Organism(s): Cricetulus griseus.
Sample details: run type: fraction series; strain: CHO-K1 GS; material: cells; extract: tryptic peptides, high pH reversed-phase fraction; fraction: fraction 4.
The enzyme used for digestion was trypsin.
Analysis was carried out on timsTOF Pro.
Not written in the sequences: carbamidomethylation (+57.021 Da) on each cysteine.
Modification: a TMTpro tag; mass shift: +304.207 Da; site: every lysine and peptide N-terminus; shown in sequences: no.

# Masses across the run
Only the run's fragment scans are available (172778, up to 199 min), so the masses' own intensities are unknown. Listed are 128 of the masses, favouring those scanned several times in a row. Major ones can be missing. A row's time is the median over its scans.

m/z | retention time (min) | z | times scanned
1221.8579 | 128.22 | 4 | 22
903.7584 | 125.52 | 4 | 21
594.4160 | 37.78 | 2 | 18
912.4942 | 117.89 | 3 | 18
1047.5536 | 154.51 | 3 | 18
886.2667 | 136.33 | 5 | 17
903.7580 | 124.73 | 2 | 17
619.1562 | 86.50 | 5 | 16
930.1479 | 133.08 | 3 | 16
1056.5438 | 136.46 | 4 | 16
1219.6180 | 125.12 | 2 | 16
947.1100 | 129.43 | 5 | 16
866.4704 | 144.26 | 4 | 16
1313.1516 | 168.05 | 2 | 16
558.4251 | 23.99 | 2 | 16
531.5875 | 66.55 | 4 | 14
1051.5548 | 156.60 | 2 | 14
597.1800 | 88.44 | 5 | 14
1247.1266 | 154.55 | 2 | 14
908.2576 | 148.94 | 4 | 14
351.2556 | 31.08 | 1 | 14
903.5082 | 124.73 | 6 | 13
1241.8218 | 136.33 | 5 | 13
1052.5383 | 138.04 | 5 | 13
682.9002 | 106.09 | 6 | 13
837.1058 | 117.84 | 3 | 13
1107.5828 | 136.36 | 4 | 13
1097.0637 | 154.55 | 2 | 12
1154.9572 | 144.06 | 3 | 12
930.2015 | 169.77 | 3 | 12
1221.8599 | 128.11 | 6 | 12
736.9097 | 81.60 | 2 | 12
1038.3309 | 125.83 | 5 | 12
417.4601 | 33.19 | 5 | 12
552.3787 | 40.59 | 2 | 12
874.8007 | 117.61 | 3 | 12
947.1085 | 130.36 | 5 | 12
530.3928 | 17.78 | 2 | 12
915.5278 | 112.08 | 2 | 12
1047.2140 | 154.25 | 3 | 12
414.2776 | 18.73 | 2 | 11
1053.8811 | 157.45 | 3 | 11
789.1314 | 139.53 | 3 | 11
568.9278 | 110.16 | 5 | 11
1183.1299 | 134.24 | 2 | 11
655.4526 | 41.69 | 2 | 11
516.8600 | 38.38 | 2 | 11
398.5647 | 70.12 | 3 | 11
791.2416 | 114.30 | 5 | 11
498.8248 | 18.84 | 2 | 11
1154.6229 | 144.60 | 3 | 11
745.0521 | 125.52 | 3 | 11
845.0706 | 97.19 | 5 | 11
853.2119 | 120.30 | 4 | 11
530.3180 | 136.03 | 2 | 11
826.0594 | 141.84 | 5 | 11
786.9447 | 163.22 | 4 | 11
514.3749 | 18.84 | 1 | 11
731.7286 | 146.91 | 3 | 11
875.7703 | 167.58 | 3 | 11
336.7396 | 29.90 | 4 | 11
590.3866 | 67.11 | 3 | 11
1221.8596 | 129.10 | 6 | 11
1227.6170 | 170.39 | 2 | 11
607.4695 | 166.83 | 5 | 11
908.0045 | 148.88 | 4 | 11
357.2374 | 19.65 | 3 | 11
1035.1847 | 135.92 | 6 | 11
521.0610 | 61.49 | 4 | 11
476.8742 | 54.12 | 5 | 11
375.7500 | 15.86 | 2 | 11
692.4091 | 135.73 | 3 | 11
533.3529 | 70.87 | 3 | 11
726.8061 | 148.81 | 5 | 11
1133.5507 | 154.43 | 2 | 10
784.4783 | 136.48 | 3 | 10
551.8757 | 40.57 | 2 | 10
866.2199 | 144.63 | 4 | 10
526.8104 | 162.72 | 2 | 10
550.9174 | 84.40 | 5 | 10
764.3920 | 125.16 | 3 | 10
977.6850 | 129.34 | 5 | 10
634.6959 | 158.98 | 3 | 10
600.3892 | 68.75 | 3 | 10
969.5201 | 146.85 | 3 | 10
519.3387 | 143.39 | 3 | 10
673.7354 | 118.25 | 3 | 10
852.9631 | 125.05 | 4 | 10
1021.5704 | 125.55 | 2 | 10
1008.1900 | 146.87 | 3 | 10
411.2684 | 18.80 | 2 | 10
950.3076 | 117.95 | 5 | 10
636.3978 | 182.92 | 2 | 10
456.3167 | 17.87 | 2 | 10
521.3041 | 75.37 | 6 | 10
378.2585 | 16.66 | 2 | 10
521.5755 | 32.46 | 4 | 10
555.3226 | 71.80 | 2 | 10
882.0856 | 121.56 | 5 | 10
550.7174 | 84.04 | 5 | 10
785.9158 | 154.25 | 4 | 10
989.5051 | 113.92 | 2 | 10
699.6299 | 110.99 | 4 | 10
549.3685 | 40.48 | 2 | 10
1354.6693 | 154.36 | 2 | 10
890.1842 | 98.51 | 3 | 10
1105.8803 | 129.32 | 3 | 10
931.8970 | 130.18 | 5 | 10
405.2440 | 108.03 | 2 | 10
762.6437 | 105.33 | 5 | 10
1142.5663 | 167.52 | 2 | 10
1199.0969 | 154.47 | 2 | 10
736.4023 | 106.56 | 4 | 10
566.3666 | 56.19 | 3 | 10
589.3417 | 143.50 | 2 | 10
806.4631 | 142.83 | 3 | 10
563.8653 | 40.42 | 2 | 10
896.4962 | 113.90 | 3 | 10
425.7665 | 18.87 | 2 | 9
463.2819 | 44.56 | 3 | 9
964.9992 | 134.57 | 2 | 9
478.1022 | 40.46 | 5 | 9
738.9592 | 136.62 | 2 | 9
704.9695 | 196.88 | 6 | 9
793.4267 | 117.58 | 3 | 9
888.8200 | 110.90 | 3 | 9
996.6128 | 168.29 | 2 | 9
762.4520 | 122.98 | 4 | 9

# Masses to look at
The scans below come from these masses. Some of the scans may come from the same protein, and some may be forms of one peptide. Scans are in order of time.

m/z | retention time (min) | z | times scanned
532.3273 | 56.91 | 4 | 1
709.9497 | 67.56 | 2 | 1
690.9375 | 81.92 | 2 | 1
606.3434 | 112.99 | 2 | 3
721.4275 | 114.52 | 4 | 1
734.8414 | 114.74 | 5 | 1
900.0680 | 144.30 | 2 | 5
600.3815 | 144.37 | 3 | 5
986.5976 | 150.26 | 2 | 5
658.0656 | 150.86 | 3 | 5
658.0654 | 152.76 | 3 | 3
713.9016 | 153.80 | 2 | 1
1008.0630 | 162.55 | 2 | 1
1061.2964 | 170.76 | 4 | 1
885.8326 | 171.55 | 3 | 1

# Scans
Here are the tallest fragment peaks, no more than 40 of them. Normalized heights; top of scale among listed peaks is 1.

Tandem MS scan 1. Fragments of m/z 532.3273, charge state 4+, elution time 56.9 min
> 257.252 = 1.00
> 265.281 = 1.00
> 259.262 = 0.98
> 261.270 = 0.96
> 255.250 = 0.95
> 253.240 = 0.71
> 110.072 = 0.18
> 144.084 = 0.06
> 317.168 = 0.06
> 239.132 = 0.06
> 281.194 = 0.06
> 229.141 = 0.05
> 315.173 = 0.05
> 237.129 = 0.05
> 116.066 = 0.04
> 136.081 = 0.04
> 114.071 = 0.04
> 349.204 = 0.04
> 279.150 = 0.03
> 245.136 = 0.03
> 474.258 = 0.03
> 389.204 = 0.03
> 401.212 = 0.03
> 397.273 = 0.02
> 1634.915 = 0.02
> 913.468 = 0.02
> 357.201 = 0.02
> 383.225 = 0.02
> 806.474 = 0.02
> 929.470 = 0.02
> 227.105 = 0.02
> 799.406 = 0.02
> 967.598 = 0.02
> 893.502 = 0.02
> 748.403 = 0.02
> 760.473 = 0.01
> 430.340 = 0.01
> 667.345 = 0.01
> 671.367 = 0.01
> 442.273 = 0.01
Assigned peaks: no assignments
Possible sequences: no reliable match

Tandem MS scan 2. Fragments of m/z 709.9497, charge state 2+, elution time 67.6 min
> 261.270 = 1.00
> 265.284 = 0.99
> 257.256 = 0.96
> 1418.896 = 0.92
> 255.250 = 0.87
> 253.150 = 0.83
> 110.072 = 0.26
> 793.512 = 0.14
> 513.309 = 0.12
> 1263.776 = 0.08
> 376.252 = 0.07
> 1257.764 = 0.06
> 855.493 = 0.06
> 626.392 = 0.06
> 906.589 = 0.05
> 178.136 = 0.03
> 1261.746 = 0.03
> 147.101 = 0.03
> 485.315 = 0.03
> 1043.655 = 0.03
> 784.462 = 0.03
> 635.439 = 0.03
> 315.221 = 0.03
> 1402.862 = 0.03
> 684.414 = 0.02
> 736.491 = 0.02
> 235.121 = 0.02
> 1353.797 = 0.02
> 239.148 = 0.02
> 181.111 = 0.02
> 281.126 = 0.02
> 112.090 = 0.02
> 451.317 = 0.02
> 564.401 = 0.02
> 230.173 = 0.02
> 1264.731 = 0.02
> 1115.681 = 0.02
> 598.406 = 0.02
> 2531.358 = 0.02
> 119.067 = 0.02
Assigned peaks: immonium H 110.072 | b1 376.252 | y1 451.317 | a2 485.315 | b2 513.309 | y2 564.401 | a3 598.406 | b3 626.392 | y3 635.439 | y4 736.491 | b5 784.462 | y5 793.512 | b6 855.493 | y6 906.589 | y7 1043.655 | p 1418.896
Possible sequences:
1. AHLGTALK | 0.90
Source protein: Small ribosomal subunit protein uS12 (Rps23, G3HIY3)

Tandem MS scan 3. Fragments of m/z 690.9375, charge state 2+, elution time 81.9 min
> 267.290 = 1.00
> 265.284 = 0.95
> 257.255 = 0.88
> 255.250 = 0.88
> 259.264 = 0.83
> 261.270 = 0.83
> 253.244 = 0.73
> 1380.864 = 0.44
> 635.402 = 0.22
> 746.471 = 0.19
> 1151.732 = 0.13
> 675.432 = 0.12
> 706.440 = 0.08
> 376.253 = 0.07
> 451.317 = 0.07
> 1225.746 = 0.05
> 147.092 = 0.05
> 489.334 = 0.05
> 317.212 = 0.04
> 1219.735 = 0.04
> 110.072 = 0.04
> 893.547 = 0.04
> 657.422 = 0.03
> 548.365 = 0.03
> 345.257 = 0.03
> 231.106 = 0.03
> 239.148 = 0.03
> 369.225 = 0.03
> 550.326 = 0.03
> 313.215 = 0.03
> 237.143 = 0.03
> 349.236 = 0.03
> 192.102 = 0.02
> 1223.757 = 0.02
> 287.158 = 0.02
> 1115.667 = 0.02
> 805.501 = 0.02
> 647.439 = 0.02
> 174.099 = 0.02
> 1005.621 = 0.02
Assigned peaks: b1 376.253 | y1 451.317 | b2 489.334 | a3 548.365 | y3 635.402 | a4 647.439 | b4-H2O 657.422 | b4 675.432 | y4 706.440 | b5 746.471 | y5 805.501 | y7 1005.621 | p 1380.864
Possible sequences:
1. ALSVAPSK | 0.90
Source protein: MICOS complex subunit MIC13 (Micos13, G3HCJ0)

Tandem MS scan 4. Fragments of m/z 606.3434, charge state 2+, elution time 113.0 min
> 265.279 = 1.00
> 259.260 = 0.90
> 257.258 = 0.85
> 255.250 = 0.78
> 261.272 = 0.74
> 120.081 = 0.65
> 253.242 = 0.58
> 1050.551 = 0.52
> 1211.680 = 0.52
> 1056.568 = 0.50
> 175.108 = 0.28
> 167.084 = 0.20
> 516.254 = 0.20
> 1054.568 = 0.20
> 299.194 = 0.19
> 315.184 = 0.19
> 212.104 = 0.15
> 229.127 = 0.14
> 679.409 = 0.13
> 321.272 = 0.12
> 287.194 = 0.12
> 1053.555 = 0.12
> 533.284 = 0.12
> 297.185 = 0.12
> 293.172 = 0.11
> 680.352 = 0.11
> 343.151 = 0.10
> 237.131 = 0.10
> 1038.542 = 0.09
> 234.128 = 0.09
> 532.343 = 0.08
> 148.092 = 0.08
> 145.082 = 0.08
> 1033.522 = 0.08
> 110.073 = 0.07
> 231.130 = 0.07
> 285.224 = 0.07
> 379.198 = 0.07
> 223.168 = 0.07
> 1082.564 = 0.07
Assigned peaks: immonium F 120.081 | y4-NH3 516.254 | b2 532.343 | y4 533.284 | b3 679.409 | y5 680.352 | p 1211.680
Possible sequences:
1. INFPNFR | 0.85
2. none of these | 0.15
Source protein: MICOS complex subunit MIC13 (Micos13, G3HCJ0)

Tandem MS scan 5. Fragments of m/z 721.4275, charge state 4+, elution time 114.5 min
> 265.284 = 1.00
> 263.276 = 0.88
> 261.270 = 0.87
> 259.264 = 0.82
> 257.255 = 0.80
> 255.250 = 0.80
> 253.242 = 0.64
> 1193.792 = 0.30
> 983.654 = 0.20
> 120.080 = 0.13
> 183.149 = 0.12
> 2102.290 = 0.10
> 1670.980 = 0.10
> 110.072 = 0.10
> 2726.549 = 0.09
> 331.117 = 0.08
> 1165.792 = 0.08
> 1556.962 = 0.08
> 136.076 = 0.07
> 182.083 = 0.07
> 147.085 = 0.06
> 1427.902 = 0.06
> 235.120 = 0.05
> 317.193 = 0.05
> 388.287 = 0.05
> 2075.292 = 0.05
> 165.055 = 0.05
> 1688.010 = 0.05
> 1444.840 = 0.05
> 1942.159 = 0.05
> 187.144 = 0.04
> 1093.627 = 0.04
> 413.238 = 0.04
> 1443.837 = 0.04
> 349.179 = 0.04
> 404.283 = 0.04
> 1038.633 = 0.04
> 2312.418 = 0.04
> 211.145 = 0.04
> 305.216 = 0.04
Assigned peaks: immonium H 110.072 | immonium F 120.080 | immonium Y 136.076 | y1 182.083 | tag ion 305.216 | b1 404.283 | b3 983.654 | a5 1165.792 | b5 1193.792 | b7 1427.902 | b9 1670.980
Possible sequences:
1. VFKPLPHENKPLTLSSY | 0.90
Source protein: Cystatin-B (Cstb, G3IKQ6)

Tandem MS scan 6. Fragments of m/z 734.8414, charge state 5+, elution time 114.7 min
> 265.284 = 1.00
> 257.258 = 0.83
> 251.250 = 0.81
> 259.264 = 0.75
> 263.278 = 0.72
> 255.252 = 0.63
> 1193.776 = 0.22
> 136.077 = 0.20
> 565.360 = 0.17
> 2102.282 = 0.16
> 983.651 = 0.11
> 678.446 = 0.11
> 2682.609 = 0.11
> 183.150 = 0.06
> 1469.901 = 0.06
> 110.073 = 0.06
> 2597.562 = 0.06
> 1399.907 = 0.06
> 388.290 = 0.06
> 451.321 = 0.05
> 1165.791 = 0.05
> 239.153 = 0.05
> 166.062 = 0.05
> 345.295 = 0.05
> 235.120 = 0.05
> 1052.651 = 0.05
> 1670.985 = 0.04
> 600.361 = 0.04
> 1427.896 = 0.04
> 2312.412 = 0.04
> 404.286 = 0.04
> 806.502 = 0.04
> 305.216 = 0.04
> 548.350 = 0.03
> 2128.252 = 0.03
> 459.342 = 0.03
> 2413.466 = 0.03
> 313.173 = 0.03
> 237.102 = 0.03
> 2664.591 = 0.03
Against scan 5, this peptide measures about 787.49 Da heavier. Shared peaks include scan 5's b1, b3, b5, b7 and b9.
Assigned peaks: immonium H 110.073 | immonium Y 136.077 | tag ion 305.216 | b1 404.286 | y1 451.321 | y2 565.360 | y3 678.446 | y4 806.502 | b3 983.651 | a5 1165.791 | b5 1193.776 | a7 1399.907 | b7 1427.896 | b9 1670.985 | b15-NH3 2597.562
Possible sequences:
1. VFKPLPHENKPLTLSSYQINK | 0.90
Source protein: Cystatin-B (Cstb, G3IKQ6)

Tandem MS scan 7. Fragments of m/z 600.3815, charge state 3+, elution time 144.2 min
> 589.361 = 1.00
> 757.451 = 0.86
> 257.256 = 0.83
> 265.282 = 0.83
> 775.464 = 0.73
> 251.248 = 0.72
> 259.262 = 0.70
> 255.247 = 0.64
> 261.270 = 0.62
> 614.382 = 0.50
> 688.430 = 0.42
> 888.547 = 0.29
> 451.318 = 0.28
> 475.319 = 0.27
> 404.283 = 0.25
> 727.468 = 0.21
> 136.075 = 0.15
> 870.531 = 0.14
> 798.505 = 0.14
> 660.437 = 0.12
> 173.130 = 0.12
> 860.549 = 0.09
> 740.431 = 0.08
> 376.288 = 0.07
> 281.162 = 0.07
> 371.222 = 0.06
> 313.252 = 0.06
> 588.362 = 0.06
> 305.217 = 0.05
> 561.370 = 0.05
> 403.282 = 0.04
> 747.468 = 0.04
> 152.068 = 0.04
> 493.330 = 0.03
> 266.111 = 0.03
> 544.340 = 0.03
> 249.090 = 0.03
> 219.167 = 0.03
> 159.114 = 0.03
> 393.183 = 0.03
Assigned peaks: immonium Y 136.075 | a1 376.288 | b1 404.283 | y1 451.318 | b2 475.319 | a3 561.370 | b3 589.361 | y2 614.382 | a4 660.437 | b4 688.430 | y3 727.468 | a5 747.468 | b5-H2O 757.451 | b5 775.464 | y4 798.505 | a6 860.549 | b6-H2O 870.531 | b6 888.547
Possible sequences:
1. VANVSLLALYK | 0.99
Source protein: Small ribosomal subunit protein uS12 (Rps23, G3HIY3)

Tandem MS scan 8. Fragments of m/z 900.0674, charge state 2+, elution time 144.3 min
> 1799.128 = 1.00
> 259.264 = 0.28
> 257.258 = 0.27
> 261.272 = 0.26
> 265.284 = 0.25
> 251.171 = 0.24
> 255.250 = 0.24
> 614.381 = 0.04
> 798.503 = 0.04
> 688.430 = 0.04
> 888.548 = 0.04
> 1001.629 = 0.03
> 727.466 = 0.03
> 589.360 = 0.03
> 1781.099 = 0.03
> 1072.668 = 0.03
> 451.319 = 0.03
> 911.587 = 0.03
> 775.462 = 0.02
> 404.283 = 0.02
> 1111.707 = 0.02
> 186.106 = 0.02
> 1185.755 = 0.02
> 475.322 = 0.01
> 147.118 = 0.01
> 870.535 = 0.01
Same neutral mass as scan 7, at another charge and at about the same time. Recurring here: that scan's b3, b4, b5, b6, y1, y2, y3 and y4.
Assigned peaks: b1 404.283 | y1 451.319 | b2 475.322 | b3 589.360 | y2 614.381 | b4 688.430 | y3 727.466 | b5 775.462 | y4 798.503 | b6-H2O 870.535 | b6 888.548 | y5 911.587 | b7 1001.629 | b8 1072.668 | y7 1111.707 | b9 1185.755 | p 1799.128
Possible sequences:
1. VANVSLLALYK | 0.90
Source protein: Small ribosomal subunit protein uS12 (Rps23, G3HIY3)

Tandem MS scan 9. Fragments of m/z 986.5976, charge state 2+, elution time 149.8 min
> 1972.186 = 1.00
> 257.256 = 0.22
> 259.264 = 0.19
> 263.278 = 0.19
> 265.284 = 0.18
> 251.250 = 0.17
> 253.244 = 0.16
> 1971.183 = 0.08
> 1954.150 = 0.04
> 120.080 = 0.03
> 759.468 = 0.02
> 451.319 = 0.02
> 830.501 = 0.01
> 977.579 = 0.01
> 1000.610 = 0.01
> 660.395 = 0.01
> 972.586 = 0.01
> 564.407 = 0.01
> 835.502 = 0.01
Assigned peaks: immonium F 120.080 | y1 451.319 | y2 564.407 | b3 660.395 | b4 759.468 | b5 830.501 | y5 972.586 | p-H2O²⁺ 977.579 | b7 1000.610 | p 1972.186
Possible sequences:
1. QQVVAGINFFIK | 0.90
Source protein: Cystatin-B (Cstb, G3IKQ6)

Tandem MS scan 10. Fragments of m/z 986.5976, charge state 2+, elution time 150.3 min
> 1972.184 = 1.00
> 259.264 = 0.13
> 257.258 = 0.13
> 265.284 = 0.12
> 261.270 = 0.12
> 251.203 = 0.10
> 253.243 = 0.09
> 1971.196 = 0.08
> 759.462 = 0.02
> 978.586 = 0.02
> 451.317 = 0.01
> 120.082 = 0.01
Assigned peaks: immonium F 120.082 | y1 451.317 | b4 759.462 | p 1972.184
Possible sequences:
1. QQVVAGINFFIK | 0.60
2. none of these | 0.40
Source protein: Cystatin-B (Cstb, G3IKQ6), if the peptide is right

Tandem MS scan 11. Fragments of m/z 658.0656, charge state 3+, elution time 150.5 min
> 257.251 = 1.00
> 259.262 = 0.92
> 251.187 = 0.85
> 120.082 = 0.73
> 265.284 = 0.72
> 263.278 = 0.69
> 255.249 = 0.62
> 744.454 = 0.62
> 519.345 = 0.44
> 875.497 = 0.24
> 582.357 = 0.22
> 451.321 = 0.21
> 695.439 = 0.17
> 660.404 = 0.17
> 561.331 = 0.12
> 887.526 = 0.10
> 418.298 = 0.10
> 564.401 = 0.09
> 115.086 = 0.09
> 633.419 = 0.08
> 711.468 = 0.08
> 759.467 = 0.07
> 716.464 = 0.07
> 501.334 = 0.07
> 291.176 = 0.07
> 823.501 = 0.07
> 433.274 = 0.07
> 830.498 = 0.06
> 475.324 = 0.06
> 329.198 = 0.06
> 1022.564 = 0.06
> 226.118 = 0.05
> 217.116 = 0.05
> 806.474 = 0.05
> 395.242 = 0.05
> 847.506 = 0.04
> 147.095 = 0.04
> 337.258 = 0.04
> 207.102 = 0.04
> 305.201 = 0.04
Same neutral mass as scan 9, at another charge. Shared peaks include scan 9's b3, b4, b5, y1 and y2.
Assigned peaks: immonium F 120.082 | b1 433.274 | y1 451.321 | b2 561.331 | y2 564.401 | b3 660.404 | y3 711.468 | b4 759.467 | b5 830.498 | b6 887.526
Possible sequences:
1. QQVVAGINFFIK | 0.99
Source protein: Cystatin-B (Cstb, G3IKQ6)

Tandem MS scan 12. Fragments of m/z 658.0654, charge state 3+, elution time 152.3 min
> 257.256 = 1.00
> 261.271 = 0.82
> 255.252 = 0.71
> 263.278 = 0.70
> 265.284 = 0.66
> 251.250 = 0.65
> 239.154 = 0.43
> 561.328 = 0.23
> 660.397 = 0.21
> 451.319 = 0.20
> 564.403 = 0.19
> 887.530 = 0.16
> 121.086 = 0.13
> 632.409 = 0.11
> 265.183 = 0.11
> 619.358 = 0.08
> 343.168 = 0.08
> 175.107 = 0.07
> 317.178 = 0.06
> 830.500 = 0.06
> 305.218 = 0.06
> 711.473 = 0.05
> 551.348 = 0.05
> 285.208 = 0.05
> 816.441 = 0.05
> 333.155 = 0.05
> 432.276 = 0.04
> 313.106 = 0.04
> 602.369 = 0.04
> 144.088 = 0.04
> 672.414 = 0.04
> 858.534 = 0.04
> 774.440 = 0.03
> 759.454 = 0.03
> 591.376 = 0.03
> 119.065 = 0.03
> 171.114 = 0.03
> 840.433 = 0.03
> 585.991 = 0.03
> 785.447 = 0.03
Same precursor as scan 11, but 2 min later. Recurring here: scan 11's b2, b3, b4, b5, b6, y1, y2 and y3.
Assigned peaks: y1 451.319 | b2 561.328 | y2 564.403 | a3 632.409 | b3 660.397 | y3 711.473 | b4 759.454 | b5 830.500 | y4 858.534 | b6 887.530
Possible sequences:
1. QQVVAGINFFIK | 0.99
Source protein: Cystatin-B (Cstb, G3IKQ6)

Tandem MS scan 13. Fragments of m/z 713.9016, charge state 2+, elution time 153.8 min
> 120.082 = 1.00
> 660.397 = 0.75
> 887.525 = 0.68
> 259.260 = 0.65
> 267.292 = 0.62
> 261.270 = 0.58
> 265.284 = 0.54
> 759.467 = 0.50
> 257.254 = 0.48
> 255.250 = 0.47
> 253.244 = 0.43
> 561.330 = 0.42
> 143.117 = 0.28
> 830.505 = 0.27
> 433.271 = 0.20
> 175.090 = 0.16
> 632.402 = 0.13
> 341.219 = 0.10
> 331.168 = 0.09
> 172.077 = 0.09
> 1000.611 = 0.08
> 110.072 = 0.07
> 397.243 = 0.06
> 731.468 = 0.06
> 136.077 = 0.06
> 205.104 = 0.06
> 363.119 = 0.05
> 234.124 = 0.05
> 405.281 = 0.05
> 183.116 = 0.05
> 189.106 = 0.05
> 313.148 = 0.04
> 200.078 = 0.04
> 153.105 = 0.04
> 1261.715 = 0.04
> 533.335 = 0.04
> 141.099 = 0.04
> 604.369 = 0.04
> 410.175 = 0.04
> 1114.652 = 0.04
Relative to scan 12, the neutral mass is about 545.39 Da lighter. The peaks in common include that scan's b2, b3, b4, b5 and b6.
Assigned peaks: immonium F 120.082 | int(VAGI) 341.219 | a1 405.281 | y3-NH3 410.175 | b1 433.271 | a2 533.335 | b2 561.330 | a3 632.402 | b3 660.397 | a4 731.468 | b4 759.467 | b5 830.505 | b6 887.525 | b7 1000.611 | b8 1114.652 | b9 1261.715
Possible sequences:
1. QQVVAGINFF | 0.99
Source protein: Cystatin-B (Cstb, G3IKQ6)

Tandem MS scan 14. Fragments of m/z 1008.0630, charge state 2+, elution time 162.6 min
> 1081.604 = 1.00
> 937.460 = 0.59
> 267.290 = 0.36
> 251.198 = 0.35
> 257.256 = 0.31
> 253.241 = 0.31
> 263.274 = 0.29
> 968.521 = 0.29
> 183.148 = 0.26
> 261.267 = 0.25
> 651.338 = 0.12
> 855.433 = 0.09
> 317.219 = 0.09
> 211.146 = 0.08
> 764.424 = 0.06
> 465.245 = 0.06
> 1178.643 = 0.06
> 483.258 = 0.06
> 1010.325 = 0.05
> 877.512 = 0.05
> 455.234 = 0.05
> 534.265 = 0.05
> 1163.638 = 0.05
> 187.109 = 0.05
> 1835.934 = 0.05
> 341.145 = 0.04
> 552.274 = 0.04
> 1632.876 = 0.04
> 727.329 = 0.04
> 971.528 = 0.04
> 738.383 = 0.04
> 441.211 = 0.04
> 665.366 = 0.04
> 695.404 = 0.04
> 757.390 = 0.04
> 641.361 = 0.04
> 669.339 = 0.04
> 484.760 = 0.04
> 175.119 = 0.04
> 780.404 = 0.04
Assigned peaks: no assignments
Possible sequences: no reliable match

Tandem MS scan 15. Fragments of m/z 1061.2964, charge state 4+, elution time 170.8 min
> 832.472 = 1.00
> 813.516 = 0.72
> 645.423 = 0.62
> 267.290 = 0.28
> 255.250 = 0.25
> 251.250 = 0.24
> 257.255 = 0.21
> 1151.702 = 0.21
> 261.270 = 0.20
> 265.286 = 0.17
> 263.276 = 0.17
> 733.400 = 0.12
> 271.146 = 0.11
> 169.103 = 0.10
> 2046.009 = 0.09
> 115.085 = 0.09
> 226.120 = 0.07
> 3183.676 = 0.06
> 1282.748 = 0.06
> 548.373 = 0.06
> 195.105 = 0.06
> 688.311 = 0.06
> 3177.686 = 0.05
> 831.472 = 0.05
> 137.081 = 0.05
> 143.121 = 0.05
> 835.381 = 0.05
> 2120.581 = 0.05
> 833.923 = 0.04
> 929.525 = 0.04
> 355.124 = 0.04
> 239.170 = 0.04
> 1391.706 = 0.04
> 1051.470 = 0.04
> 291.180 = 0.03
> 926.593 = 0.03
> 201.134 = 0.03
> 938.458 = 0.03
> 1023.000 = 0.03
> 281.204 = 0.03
Assigned peaks: int(PQ) 226.120 | y2 548.373 | y3 645.423 | int(PPAMYQ) 688.311 | b4 733.400 | y5 813.516 | b5 832.472 | y6 926.593 | b6 929.525 | y8 1151.702 | y9 1282.748 | b10 1391.706
Possible sequences:
1. AEEVVPPAMYQFSQYVCQQTGLEMPQLPAPPK | 0.90
Source protein: MICOS complex subunit MIC13 (Micos13, G3HCJ0)

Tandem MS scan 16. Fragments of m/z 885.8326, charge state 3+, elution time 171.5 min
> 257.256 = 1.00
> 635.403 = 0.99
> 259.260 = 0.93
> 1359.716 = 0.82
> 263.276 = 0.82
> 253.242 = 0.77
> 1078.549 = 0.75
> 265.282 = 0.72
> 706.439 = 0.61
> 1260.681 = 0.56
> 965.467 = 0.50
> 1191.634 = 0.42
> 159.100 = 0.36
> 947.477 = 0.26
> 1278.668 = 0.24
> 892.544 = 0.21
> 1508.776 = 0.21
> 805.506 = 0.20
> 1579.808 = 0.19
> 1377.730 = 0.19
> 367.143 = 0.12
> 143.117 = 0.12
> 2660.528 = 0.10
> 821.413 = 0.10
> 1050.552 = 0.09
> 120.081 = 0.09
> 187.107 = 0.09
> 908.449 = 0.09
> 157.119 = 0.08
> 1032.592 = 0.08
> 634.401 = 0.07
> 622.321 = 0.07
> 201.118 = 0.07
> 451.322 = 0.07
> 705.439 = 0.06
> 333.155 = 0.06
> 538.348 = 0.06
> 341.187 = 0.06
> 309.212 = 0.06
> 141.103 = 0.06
Compared with scan 3, the neutral mass is about 1274.62 Da heavier. Recurring here: scan 3's y1, y3, y4 and y5.
Assigned peaks: int(SV) 187.107 | y1 451.322 | y2 538.348 | y3 635.403 | y4 706.439 | y5 805.506 | b4 821.413 | y6 892.544 | b5 908.449 | b6 965.467 | a7 1050.552 | b7 1078.549 | b8 1191.634 | b9 1278.668 | b10-H2O 1359.716 | b10 1377.730 | b11 1508.776 | b12 1579.808
Possible sequences:
1. ESWNSGIISVMAALSVAPSK | 0.99
Source protein: MICOS complex subunit MIC13 (Micos13, G3HCJ0)

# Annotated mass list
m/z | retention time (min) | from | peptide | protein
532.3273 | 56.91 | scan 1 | unassigned | -
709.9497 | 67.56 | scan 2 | AHLGTALK | Rps23
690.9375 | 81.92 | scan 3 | ALSVAPSK | Micos13
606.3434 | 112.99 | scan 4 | INFPNFR | Micos13
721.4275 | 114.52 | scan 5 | VFKPLPHENKPLTLSSY | Cstb
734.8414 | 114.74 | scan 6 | VFKPLPHENKPLTLSSYQINK | Cstb
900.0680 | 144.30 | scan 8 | VANVSLLALYK | Rps23
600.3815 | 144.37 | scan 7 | VANVSLLALYK | Rps23
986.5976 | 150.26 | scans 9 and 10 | QQVVAGINFFIK | Cstb
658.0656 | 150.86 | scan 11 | QQVVAGINFFIK | Cstb
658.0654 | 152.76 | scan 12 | QQVVAGINFFIK | Cstb
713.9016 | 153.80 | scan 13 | QQVVAGINFF | Cstb
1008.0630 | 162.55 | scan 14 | unassigned | -
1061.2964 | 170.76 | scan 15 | AEEVVPPAMYQFSQYVCQQTGLEMPQLPAPPK | Micos13
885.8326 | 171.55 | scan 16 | ESWNSGIISVMAALSVAPSK | Micos13

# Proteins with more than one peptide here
- Scans 2, 7 and 8: 2 peptides of Small ribosomal subunit protein uS12 (Rps23, G3HIY3). These scans cover residues 30-37 and 125-135 of its 143 residues.
- Scans 3, 4, 15 and 16: 4 peptides of MICOS complex subunit MIC13 (Micos13, G3HCJ0). These scans cover residues 44-102 of its 119 residues.
- Scans 5, 6, 9, 11, 12 and 13: 4 peptides of Cystatin-B (Cstb, G3IKQ6). These scans cover residues 45-56 and 69-89 of its 98 residues. Scan 10 may belong here too.